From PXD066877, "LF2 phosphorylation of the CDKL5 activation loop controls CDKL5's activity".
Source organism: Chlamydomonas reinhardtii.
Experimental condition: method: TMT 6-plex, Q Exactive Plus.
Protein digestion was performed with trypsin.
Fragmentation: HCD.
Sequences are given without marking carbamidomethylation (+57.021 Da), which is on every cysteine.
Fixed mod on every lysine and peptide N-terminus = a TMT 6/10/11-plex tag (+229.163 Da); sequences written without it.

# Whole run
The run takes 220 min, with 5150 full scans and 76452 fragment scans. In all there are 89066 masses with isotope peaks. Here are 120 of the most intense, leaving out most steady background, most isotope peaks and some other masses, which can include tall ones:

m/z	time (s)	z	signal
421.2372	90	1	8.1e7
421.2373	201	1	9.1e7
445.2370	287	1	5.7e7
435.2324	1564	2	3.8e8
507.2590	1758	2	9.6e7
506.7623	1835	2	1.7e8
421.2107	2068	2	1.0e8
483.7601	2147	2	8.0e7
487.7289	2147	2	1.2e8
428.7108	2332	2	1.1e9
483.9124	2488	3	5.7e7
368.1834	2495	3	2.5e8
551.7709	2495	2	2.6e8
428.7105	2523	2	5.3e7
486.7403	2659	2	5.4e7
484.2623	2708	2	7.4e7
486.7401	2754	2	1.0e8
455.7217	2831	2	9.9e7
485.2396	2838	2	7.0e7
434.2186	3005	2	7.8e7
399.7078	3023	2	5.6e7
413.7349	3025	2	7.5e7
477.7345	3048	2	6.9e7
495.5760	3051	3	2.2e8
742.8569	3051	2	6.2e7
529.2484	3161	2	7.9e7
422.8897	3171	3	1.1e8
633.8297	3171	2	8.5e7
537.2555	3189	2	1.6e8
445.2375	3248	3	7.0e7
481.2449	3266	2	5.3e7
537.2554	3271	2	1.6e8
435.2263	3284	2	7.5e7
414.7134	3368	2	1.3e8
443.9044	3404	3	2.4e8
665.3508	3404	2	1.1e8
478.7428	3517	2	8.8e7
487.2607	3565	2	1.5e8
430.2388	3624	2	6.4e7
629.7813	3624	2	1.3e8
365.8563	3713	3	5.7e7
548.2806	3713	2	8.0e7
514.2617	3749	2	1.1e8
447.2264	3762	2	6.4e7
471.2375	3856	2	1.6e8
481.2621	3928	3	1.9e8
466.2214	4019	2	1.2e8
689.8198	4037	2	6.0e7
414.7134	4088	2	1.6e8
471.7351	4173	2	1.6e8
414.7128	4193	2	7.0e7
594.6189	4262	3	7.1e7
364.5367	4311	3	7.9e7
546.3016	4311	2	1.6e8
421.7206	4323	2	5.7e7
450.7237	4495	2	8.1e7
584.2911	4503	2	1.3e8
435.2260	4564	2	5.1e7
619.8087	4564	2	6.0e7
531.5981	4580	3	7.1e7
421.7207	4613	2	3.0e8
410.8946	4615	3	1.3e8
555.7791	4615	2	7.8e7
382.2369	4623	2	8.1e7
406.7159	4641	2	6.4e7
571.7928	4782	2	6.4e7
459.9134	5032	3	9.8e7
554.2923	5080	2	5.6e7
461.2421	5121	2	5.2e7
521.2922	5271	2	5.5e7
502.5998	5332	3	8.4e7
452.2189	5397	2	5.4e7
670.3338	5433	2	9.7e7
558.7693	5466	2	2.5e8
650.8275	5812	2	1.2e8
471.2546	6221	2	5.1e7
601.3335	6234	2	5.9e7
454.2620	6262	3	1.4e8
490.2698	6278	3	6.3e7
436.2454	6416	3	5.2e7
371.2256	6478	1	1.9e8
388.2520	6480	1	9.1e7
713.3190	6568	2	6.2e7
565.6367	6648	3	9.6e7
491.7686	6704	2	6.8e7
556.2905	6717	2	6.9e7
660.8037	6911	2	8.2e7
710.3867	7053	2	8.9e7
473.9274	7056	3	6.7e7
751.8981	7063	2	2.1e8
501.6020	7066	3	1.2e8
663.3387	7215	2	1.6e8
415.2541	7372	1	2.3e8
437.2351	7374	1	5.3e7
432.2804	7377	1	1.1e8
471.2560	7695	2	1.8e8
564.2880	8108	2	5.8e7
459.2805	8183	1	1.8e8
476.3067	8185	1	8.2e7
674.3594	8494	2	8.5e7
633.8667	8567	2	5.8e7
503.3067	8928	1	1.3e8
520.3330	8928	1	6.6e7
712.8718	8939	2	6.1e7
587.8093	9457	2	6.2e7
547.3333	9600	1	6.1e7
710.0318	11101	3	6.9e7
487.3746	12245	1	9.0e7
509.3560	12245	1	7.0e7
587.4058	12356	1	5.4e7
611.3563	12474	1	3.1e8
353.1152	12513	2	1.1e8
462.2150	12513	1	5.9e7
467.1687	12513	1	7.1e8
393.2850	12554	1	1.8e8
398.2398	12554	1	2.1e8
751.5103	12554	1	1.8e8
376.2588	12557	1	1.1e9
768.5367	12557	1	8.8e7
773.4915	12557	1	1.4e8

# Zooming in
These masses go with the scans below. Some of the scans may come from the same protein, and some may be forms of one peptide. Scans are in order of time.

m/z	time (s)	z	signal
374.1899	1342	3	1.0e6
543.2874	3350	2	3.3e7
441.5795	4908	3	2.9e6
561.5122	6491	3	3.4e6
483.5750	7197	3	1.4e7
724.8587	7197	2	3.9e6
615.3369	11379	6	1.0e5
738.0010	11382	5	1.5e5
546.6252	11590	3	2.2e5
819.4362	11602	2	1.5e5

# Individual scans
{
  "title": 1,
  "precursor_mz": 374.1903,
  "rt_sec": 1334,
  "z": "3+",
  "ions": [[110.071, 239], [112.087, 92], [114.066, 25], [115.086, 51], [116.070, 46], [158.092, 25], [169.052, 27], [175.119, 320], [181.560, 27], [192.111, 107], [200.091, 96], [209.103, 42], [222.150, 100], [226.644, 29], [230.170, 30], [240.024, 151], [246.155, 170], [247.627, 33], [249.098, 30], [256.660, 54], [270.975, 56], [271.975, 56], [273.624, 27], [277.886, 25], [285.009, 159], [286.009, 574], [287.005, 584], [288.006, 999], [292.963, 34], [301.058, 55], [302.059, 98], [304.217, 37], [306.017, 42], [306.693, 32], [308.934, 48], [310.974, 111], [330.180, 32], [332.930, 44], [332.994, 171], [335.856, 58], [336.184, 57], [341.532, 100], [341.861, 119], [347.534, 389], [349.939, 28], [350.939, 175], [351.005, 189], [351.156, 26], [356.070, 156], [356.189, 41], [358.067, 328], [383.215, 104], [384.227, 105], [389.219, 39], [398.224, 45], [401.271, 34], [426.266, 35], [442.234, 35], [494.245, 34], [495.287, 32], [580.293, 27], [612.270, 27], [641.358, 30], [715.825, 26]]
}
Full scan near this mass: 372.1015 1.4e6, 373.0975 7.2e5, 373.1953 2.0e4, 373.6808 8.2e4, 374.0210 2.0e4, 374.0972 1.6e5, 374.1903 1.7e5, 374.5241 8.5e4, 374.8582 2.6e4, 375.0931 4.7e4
Sequence: GRS[+79.9663]QHAR (likely)
From: Uncharacterized protein (CHLRE_02g145850v5, A8J0X0), if the peptide is right
Annotated peaks:
Imm-H 110.07
Imm-R-NH3 112.09
y1-NH3 158.09
y1 175.12
y3^2 192.11
b2^2 222.15
cleaved tag 230.17
y2 246.16
y4-NH3^2 247.63
b3-H3PO4^2 256.66
prec-H3PO4^3 341.53
y3 383.22
b5-H3PO4^2 389.22
b2-NH3 426.27
y4-NH3 494.25
y5-H3PO4 580.29

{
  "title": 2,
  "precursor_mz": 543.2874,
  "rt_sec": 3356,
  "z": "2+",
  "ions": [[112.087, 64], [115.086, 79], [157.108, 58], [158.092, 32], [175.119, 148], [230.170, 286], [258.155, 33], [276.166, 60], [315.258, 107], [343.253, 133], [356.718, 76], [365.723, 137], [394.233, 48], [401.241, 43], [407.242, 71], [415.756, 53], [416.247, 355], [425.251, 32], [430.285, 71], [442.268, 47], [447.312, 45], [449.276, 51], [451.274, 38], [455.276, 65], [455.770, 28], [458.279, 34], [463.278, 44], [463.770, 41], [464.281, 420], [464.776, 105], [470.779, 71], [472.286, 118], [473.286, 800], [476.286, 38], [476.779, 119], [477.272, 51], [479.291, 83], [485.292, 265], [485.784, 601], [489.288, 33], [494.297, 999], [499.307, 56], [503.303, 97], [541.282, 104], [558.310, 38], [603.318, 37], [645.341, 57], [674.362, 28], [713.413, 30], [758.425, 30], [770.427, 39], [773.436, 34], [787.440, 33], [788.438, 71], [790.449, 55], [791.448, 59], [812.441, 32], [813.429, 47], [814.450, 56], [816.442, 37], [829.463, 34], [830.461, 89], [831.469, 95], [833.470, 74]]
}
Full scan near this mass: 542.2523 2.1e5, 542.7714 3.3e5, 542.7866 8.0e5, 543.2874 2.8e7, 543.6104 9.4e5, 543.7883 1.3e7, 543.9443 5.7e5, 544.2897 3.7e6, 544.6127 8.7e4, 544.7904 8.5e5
Sequence: LSSGRT[+79.9663]R (possible) / LSS[+79.9663]GRTR (unlikely)
From: Uncharacterized protein (CHLRE_02g145850v5, A8J0X0), if the peptide is right
Annotated peaks under the best match:
Imm-R-NH3 112.09
y1-H2O 157.11
y1-NH3 158.09
y1 175.12
cleaved tag 230.17
y2-H3PO4 258.16
a1 315.26
b1 343.25
b5-H2O^2 356.72
b5^2 365.72
b6-H3PO4^2 407.24
b2 430.29
prec-H3PO4^2 494.30
b3-H2O 499.31
y5-H3PO4 558.31
y6-H3PO4 645.34
b5-NH3 713.41

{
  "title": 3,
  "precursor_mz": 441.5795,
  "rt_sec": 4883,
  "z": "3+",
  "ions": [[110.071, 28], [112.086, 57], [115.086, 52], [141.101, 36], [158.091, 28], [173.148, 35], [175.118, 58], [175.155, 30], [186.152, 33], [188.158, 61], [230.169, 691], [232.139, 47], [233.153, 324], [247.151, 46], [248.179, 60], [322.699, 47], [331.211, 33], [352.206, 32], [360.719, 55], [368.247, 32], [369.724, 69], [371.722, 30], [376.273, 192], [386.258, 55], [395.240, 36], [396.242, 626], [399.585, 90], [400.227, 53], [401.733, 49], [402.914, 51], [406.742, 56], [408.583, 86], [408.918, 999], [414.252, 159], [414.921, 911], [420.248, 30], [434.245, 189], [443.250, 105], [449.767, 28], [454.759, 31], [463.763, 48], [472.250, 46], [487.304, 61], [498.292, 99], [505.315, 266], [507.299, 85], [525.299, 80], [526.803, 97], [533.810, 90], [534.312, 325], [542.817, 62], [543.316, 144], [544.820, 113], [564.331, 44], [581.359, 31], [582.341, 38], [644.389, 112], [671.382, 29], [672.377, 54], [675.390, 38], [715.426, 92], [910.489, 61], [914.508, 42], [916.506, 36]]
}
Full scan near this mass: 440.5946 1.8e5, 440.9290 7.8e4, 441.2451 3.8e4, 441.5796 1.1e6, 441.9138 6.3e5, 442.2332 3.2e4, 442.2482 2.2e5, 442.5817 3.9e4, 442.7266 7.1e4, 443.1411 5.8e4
Sequence: PS[+79.9663]PAREK (confident)
From: Uncharacterized protein (CHLRE_02g145850v5, A8J0X0)
Annotated peaks:
Imm-R-NH3 112.09
cleaved tag 230.17
y3-NH3^2 322.70
y3^2 331.21
b5-H3PO4^2 360.72
y1 376.27
b2-H3PO4 396.24
y5-NH3^2 406.74
prec-H3PO4^3 408.92
y6-H3PO4^2 449.77
y2-H2O 487.30
y2 505.32
b4-H3PO4 564.33
y3-NH3 644.39
y4-NH3 715.43

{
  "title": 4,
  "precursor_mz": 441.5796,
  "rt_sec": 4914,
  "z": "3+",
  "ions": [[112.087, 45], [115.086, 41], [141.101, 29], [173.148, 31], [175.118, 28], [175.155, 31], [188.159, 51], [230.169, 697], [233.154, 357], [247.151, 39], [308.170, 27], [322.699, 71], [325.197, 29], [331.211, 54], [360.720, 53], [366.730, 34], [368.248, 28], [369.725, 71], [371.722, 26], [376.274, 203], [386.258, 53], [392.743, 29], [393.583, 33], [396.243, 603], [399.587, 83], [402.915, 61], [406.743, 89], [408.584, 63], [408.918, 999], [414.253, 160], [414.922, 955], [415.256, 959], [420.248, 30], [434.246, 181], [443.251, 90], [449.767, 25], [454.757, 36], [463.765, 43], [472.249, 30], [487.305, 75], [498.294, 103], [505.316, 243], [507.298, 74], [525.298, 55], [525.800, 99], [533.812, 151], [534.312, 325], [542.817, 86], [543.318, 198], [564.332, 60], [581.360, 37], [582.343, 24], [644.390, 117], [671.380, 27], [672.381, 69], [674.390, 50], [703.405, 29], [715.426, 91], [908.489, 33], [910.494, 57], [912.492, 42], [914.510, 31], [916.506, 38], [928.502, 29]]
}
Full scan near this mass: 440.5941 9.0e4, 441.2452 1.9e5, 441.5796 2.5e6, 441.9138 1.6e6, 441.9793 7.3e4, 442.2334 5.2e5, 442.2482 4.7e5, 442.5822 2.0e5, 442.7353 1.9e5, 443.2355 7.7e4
Same precursor as scan 3. Shared peaks include that scan's y1, y2 and y3^2.
Sequence: PS[+79.9663]PAREK (confident)
From: Uncharacterized protein (CHLRE_02g145850v5, A8J0X0)
Annotated peaks:
Imm-R-NH3 112.09
cleaved tag 230.17
y3-NH3^2 322.70
int. PAR 325.20
y3^2 331.21
b5-H3PO4^2 360.72
y4^2 366.73
y1 376.27
b2-H3PO4 396.24
y5-NH3^2 406.74
prec-H3PO4^3 408.92
y5^2 415.26
y6-H3PO4^2 449.77
y2-H2O 487.31
y2 505.32
b4-H3PO4 564.33
y3-NH3 644.39
y4-NH3 715.43

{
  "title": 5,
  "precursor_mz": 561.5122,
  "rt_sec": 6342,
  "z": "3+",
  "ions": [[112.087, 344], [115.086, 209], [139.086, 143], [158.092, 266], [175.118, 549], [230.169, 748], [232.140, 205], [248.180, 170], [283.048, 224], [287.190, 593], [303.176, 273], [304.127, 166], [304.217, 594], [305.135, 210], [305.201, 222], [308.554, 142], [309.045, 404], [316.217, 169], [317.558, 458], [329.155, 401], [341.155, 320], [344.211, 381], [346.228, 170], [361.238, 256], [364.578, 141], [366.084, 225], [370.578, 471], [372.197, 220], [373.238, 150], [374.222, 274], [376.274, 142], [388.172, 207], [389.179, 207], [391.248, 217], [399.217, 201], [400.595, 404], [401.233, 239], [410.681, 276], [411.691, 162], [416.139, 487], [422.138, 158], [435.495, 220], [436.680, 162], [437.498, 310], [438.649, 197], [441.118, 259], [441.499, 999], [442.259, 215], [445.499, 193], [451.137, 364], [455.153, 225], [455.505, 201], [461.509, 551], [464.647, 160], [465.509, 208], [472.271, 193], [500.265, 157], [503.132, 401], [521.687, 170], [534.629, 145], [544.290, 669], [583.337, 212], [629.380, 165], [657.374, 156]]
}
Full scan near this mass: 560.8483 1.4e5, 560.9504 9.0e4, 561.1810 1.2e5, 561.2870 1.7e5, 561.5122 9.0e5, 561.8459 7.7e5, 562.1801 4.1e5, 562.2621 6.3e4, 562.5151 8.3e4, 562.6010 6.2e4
Sequence: no confident match

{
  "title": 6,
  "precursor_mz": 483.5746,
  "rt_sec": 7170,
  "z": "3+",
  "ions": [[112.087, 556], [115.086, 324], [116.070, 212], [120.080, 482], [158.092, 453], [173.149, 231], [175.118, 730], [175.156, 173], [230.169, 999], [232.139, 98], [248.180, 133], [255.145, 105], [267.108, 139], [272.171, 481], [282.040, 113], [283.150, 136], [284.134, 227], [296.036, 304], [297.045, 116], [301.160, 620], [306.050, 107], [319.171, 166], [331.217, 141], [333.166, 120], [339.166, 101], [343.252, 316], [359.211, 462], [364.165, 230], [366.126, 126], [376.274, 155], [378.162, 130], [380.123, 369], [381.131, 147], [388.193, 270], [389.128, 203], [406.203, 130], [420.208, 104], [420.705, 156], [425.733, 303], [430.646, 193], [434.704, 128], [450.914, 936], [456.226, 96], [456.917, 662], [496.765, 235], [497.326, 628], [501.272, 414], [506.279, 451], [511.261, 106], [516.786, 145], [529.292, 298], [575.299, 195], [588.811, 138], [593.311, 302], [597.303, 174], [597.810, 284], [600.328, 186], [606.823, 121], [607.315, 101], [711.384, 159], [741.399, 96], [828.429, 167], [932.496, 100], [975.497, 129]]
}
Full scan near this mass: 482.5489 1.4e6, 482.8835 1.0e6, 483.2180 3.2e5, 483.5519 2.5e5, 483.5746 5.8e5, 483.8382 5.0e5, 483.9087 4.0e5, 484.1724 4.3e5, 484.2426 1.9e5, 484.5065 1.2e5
Sequence: EFSTRLS[+79.9663]SGR (probable)
From: Uncharacterized protein (CHLRE_02g145850v5, A8J0X0)
Annotated peaks:
Imm-R-NH3 112.09
Imm-F 120.08
y1-NH3 158.09
y1 175.12
cleaved tag 230.17
y2 232.14
y3-H2O 301.16
y3 319.17
a1 331.22
b1 359.21
y4-H3PO4 388.19
b5^2 425.73
prec-H3PO4^3 450.91
y9-H3PO4^2 496.77
y5-H3PO4 501.27
b2 506.28
b7-H3PO4^2 516.79
b3-H2O 575.30
b9-H3PO4^2 588.81
b3 593.31

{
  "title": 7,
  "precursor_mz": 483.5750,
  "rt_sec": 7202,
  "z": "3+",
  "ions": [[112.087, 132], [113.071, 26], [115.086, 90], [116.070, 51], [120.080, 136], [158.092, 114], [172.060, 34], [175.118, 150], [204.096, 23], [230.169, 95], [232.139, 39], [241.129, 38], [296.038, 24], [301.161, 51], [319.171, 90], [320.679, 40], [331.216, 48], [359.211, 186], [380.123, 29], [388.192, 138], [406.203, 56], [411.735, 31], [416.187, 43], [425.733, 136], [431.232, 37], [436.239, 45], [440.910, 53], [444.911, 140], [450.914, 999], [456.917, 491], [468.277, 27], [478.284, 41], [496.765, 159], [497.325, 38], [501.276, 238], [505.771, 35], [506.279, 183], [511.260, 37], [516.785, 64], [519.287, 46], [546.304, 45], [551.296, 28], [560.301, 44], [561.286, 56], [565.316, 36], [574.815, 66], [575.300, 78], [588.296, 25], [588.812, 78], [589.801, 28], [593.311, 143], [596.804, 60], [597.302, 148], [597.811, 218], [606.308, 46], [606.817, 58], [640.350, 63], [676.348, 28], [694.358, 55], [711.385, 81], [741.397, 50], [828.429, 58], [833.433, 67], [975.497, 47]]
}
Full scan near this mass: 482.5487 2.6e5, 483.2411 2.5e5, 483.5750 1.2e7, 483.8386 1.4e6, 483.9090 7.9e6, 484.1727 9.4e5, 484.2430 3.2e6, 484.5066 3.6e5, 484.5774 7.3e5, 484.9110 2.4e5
The same precursor as scan 6. The peaks in common include scan 6's b1, b2, b3, b5^2, y1, y2 and y3.
Sequence: EFSTRLS[+79.9663]SGR (probable) / EFSTRLSS[+79.9663]GR (unlikely)
From: Uncharacterized protein (CHLRE_02g145850v5, A8J0X0)
Annotated peaks under the best match:
Imm-R-NH3 112.09
Imm-F 120.08
y1-NH3 158.09
y1 175.12
cleaved tag 230.17
y2 232.14
y3-H2O 301.16
y3 319.17
a1 331.22
b1 359.21
y4-H3PO4 388.19
b5^2 425.73
prec-H3PO4^3 450.91
a2 478.28
y9-H3PO4^2 496.77
y5-H3PO4 501.28
b2 506.28
b7-H3PO4^2 516.79
b8-H3PO4^2 560.30
a3 565.32
b3-H2O 575.30
b9-H3PO4^2 588.81
b3 593.31
b4-H2O 676.35
b4 694.36
b5-NH3 833.43

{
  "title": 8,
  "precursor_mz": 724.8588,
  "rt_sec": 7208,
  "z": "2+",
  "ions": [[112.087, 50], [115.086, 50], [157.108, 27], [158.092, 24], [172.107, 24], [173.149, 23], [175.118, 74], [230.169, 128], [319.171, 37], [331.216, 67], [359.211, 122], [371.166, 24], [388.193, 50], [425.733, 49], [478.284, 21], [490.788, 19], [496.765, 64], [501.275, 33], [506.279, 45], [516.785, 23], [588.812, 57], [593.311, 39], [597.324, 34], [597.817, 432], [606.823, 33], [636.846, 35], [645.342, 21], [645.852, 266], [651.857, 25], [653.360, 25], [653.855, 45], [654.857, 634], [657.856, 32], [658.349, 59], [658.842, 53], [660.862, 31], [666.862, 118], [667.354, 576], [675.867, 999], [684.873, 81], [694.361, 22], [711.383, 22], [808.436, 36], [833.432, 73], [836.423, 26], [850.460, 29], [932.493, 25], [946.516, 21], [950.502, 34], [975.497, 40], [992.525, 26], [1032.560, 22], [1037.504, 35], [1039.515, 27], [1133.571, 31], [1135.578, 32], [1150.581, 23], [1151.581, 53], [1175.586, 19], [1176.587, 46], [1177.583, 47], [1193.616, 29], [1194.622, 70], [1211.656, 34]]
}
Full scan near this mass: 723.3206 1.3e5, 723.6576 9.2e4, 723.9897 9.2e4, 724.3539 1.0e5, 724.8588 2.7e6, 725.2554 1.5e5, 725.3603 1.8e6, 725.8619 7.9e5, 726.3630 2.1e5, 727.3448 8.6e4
The same neutral mass as scan 7, at another charge and at about the same time. The peaks in common include that scan's b1, b2, b3, b4, b5^2, y1 and y3.
Sequence: EFSTRLS[+79.9663]SGR (confident)
From: Uncharacterized protein (CHLRE_02g145850v5, A8J0X0)
Annotated peaks:
Imm-R-NH3 112.09
y1-H2O 157.11
y1-NH3 158.09
y1 175.12
cleaved tag 230.17
y3 319.17
a1 331.22
b1 359.21
y4-H3PO4 388.19
b5^2 425.73
a2 478.28
y9-H3PO4^2 496.77
y5-H3PO4 501.28
b2 506.28
b7-H3PO4^2 516.79
b9-H3PO4^2 588.81
b3 593.31
prec-H3PO4^2 675.87
b4 694.36
b5-NH3 833.43
b5 850.46
b6-NH3 946.52
y9-H3PO4 992.53
b7-H3PO4 1032.56

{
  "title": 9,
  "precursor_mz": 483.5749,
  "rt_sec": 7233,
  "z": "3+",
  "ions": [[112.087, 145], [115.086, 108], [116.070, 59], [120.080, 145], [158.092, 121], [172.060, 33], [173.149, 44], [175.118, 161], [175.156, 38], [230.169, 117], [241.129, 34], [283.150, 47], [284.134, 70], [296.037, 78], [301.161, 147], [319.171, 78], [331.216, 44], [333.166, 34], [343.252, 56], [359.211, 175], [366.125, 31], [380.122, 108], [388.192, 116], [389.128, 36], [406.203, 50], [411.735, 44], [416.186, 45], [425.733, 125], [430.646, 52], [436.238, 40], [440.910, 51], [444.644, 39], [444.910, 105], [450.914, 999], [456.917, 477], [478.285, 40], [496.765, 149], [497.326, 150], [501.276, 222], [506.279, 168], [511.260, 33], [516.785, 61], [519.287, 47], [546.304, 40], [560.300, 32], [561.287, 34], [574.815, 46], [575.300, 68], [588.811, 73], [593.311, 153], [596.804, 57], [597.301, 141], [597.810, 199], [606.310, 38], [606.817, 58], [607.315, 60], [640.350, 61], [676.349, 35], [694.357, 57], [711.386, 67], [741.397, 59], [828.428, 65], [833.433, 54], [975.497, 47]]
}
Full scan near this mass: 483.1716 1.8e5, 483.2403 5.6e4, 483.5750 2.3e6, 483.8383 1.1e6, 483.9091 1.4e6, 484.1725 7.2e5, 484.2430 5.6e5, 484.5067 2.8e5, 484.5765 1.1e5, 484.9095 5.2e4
The same neutral mass as scan 8, at another charge and at about the same time. The peaks in common include that scan's b1, b2, b3, b4, b5^2, y1 and y3.
Sequence: EFSTRLS[+79.9663]SGR (probable) / EFSTRLSS[+79.9663]GR (unlikely)
From: Uncharacterized protein (CHLRE_02g145850v5, A8J0X0)
Annotated peaks under the best match:
Imm-R-NH3 112.09
Imm-F 120.08
y1-NH3 158.09
y1 175.12
cleaved tag 230.17
y3-H2O 301.16
y3 319.17
a1 331.22
b1 359.21
y4-H3PO4 388.19
b5^2 425.73
prec-H3PO4^3 450.91
a2 478.29
y9-H3PO4^2 496.77
y5-H3PO4 501.28
b2 506.28
b7-H3PO4^2 516.79
b8-H3PO4^2 560.30
b3-H2O 575.30
b9-H3PO4^2 588.81
b3 593.31
b4-H2O 676.35
b4 694.36
b5-NH3 833.43

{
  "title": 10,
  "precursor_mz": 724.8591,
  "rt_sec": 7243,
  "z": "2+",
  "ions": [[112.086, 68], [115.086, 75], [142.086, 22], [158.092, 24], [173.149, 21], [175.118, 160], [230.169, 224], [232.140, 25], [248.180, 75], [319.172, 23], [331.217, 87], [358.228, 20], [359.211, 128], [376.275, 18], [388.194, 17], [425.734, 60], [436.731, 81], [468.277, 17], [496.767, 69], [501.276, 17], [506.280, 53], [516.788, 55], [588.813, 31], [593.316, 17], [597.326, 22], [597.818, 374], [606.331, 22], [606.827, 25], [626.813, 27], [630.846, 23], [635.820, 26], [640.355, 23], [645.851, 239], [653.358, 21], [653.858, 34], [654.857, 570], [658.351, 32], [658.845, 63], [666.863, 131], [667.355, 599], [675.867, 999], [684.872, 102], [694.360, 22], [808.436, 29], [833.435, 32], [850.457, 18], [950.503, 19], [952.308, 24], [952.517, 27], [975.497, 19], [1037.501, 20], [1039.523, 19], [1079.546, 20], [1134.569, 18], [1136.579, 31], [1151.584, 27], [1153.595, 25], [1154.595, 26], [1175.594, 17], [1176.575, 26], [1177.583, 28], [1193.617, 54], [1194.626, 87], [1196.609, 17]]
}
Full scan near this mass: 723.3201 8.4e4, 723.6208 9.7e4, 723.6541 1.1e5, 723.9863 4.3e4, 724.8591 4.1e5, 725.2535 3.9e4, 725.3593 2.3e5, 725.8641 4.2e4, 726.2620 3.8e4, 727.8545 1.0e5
Same neutral mass as scan 7, at another charge. Recurring here: scan 7's b1, b2, b3, b4, b5^2, y1, y2 and y3.
Sequence: EFSTRLS[+79.9663]SGR (confident)
From: Uncharacterized protein (CHLRE_02g145850v5, A8J0X0)
Annotated peaks:
Imm-R-NH3 112.09
y1-NH3 158.09
y1 175.12
cleaved tag 230.17
y2 232.14
y3 319.17
a1 331.22
b1 359.21
y4-H3PO4 388.19
b5^2 425.73
y9-H3PO4^2 496.77
y5-H3PO4 501.28
b2 506.28
b7-H3PO4^2 516.79
b9-H3PO4^2 588.81
b3 593.32
prec-H3PO4^2 675.87
b4 694.36
b5-NH3 833.44
b5 850.46

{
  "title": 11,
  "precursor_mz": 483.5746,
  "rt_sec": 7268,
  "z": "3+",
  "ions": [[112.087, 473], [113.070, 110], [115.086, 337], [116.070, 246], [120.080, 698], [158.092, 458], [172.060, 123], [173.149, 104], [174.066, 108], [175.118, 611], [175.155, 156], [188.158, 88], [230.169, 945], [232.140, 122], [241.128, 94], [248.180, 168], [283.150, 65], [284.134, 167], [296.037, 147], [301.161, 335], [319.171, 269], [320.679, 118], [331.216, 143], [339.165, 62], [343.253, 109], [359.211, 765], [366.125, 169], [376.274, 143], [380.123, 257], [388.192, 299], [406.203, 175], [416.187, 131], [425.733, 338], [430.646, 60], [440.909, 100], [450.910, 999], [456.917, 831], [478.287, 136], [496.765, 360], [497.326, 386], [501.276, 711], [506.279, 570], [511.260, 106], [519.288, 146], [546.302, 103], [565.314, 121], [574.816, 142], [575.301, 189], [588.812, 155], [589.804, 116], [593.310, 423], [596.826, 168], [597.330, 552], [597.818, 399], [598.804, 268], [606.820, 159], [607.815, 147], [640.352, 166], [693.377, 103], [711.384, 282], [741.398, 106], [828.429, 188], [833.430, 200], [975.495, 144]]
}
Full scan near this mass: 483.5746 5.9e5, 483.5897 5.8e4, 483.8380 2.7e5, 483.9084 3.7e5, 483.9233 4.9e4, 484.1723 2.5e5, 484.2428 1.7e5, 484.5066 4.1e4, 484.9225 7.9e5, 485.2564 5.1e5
Same precursor as scan 6, but 2 min later. The peaks in common include scan 6's b1, b2, b3, b5^2, y1, y2 and y3.
Sequence: EFSTRLS[+79.9663]SGR (possible) / EFSTRLSS[+79.9663]GR (unlikely)
From: Uncharacterized protein (CHLRE_02g145850v5, A8J0X0)
Annotated peaks under the best match:
Imm-R-NH3 112.09
Imm-F 120.08
y1-NH3 158.09
y1 175.12
cleaved tag 230.17
y2 232.14
y3-H2O 301.16
y3 319.17
a1 331.22
b1 359.21
y4-H3PO4 388.19
b5^2 425.73
prec-H3PO4^3 450.91
a2 478.29
y9-H3PO4^2 496.77
y5-H3PO4 501.28
b2 506.28
a3 565.31
b3-H2O 575.30
b9-H3PO4^2 588.81
b3 593.31
b5-NH3 833.43

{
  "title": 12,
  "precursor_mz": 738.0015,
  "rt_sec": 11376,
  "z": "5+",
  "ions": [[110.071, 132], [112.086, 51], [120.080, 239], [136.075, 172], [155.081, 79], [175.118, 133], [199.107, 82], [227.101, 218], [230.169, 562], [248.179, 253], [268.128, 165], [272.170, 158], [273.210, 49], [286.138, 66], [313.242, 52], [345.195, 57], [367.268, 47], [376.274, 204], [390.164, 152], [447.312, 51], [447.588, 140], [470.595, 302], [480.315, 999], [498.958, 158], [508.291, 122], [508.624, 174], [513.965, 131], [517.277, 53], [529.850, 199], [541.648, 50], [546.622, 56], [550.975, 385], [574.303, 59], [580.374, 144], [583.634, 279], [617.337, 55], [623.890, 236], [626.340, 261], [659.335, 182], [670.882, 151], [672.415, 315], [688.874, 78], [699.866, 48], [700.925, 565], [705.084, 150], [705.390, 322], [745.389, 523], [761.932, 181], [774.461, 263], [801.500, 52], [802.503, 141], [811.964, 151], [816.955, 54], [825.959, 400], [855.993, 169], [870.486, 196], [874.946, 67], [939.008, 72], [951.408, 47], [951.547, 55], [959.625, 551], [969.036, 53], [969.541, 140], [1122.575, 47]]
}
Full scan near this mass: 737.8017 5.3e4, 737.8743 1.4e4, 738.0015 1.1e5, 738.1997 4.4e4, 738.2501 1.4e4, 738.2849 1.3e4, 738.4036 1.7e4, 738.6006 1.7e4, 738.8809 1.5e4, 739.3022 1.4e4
Sequence: DTALDTHKS[+79.9663]IQPEYFGPSTVPEKK picked at isotope +1 (probable) / DTALDT[+79.9663]HKSIQPEYFGPSTVPEKK picked at isotope +1 (unlikely)
From: Uncharacterized protein (CHLRE_02g145850v5, A8J0X0)
Annotated peaks under the best match:
Imm-H 110.07
Imm-F 120.08
Imm-Y 136.08
int. GP 155.08
int. PE-CO 199.11
int. PE 227.10
cleaved tag 230.17
int. PST-H2O 268.13
int. PST 286.14
b1 345.20
y2^2 367.27
y1 376.27
int. PEY 390.16
b8^3 447.59
y4^2 480.32
b3 517.28
y5^2 529.85
y6^2 580.37
b11^3 583.63
y7^2 623.89
b8^2 670.88
y8^2 672.42
y9^2 700.93
b9-H3PO4^2 705.39
b5 745.39
b10-H3PO4^2 761.93
y10^2 774.46
b11-H3PO4^2 825.96
y11^2 855.99
b11^2 874.95
b13-H3PO4^2 939.01
y4 959.63
y13^2 969.04
y13^2+i 969.54
b16-H3PO4^2 1122.58

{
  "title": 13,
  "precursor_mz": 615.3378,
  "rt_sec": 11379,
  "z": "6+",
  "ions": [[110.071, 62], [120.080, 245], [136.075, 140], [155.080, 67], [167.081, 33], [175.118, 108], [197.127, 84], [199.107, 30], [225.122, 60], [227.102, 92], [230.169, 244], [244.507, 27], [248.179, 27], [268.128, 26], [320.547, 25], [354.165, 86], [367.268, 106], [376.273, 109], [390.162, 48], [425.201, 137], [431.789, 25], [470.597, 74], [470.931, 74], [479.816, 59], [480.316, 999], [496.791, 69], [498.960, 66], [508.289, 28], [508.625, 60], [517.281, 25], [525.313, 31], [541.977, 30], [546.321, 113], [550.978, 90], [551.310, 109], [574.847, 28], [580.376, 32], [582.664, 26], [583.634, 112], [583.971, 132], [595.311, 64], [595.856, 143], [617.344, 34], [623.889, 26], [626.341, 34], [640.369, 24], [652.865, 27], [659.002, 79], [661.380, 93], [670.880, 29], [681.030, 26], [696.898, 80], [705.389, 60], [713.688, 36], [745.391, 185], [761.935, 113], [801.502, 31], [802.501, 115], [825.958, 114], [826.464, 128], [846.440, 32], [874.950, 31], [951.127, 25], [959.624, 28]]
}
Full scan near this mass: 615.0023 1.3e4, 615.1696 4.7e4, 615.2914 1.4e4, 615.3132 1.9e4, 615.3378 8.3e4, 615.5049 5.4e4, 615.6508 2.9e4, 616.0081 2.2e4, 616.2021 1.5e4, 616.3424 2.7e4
Sequence: DTALDTHKS[+79.9663]IQPEYFGPSTVPEKK picked at isotope +2 (probable)
From: Uncharacterized protein (CHLRE_02g145850v5, A8J0X0)
Annotated peaks:
Imm-H 110.07
Imm-F 120.08
Imm-Y 136.08
int. GP 155.08
int. VP 197.13
int. PE-CO 199.11
int. PE 227.10
cleaved tag 230.17
y4^3 320.55
y2^2 367.27
y1 376.27
int. PEY 390.16
y3^2 431.79
y4^2 480.32
b3 517.28
y6^2 580.38
b11^3 583.63
b11^3+i 583.97
y7^2 623.89
b13^3 659.00
b8^2 670.88
b9-H3PO4^2 705.39
b5 745.39
b10-H3PO4^2 761.94
b11-H3PO4^2 825.96
b11-H3PO4^2+i 826.46
b6 846.44
b11^2 874.95
y4 959.62

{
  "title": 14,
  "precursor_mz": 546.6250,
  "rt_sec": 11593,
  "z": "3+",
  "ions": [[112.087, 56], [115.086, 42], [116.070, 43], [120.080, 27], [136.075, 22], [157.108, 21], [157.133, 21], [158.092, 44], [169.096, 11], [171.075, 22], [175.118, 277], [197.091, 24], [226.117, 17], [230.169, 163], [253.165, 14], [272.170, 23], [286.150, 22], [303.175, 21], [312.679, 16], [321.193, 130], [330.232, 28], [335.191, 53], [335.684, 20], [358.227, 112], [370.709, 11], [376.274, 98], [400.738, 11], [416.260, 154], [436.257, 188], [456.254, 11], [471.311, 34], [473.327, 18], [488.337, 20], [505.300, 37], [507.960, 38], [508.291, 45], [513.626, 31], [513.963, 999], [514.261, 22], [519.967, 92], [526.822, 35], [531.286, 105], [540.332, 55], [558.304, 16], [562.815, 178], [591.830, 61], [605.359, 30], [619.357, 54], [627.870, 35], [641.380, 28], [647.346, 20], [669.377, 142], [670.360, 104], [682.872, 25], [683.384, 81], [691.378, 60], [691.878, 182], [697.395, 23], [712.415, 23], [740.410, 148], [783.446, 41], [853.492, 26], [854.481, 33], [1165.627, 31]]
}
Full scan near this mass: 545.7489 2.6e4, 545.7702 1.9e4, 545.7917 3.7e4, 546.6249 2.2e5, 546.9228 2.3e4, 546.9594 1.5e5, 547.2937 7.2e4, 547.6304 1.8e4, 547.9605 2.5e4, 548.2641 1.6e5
Sequence: QLS[+79.9663]EALRDLQR (confident)
From: Heterokaryon incompatibility domain-containing protein (CHLRE_05g245700v5, A0A2K3DS63)
Annotated peaks:
Imm-R-NH3 112.09
y1-H2O 157.11
y1-NH3 158.09
y1 175.12
cleaved tag 230.17
y2-NH3 286.15
y2 303.18
a1 330.23
y5-H2O^2 335.19
y5-NH3^2 335.68
b1 358.23
y6^2 400.74
y3 416.26
y7^2 436.26
int. ALRD 456.25
b2 471.31
b7-H3PO4^2 505.30
prec-H3PO4^3 513.96
y4-NH3 514.26
y4 531.29
b3-H3PO4 540.33
b8-H3PO4^2 562.82
y10-H3PO4^2 591.83
b9-H3PO4^2 619.36
b4-H3PO4 669.38
y5-NH3 670.36
b10-H3PO4^2 683.38
b5-H3PO4 740.41
y6-NH3 783.45
b6-H3PO4 853.49
y7-NH3 854.48

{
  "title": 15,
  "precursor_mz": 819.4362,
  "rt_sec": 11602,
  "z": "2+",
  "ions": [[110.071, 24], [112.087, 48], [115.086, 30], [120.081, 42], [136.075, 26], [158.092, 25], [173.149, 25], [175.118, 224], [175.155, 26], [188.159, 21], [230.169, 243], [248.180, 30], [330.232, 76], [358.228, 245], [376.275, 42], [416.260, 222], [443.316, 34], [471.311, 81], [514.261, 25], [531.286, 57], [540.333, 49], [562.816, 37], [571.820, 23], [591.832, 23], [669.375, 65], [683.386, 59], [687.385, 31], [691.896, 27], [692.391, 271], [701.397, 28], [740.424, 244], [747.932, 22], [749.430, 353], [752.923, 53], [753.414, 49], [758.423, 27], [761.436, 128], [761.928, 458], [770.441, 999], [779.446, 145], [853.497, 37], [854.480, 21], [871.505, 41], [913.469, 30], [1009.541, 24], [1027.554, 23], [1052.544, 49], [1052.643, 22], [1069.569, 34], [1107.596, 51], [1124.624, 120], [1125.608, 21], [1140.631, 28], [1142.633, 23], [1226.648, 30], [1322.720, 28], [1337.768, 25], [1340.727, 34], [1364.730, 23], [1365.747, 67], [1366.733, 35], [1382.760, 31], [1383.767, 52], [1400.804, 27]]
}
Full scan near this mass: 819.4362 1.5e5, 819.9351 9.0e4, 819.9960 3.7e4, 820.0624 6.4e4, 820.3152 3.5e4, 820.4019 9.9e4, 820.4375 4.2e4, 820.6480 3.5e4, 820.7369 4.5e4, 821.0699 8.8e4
The same neutral mass as scan 14, in a different charge state and at about the same time. The peaks in common include scan 14's b1, b2, y1, y3 and y4.
Sequence: QLS[+79.9663]EALRDLQR (confident)
From: Heterokaryon incompatibility domain-containing protein (CHLRE_05g245700v5, A0A2K3DS63)
Annotated peaks:
Imm-R-NH3 112.09
y1-NH3 158.09
y1 175.12
cleaved tag 230.17
a1 330.23
b1 358.23
y3 416.26
a2 443.32
b2 471.31
y4-NH3 514.26
y4 531.29
b3-H3PO4 540.33
b8-H3PO4^2 562.82
y10-H3PO4^2 591.83
b4-H3PO4 669.38
b10-H3PO4^2 683.39
y5 687.39
prec-H3PO4^2 770.44
b6-H3PO4 853.50
y7-NH3 854.48
y7 871.51
y9-H3PO4 1069.57
b8-H3PO4 1124.62

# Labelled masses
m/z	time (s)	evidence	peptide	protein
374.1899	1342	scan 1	GRS[+79.9663]QHAR (uncertain)	Uncharacterized protein (A8J0X0), if the peptide is right
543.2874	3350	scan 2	LSSGRT[+79.9663]R (only a guess)	Uncharacterized protein (A8J0X0), if the peptide is right
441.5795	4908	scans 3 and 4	PS[+79.9663]PAREK	Uncharacterized protein (A8J0X0)
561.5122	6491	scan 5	unassigned	-
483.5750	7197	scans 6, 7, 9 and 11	EFSTRLS[+79.9663]SGR	Uncharacterized protein (A8J0X0)
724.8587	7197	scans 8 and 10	EFSTRLS[+79.9663]SGR	Uncharacterized protein (A8J0X0)
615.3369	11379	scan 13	DTALDTHKS[+79.9663]IQPEYFGPSTVPEKK picked at isotope +2	Uncharacterized protein (A8J0X0)
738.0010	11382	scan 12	DTALDTHKS[+79.9663]IQPEYFGPSTVPEKK picked at isotope +1 (site uncertain)	Uncharacterized protein (A8J0X0)
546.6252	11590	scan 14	QLS[+79.9663]EALRDLQR	Heterokaryon incompatibility domain-containing protein (A0A2K3DS63)
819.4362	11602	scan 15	QLS[+79.9663]EALRDLQR	Heterokaryon incompatibility domain-containing protein (A0A2K3DS63)

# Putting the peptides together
- Scans 3, 4, 6, 7, 8, 9, 10, 11, 12 and 13: 3 peptides of Uncharacterized protein (CHLRE_02g145850v5, A8J0X0). These scans cover residues 2-8 and 33-66 of its 475 residues. Scans 1 and 2 may belong here too.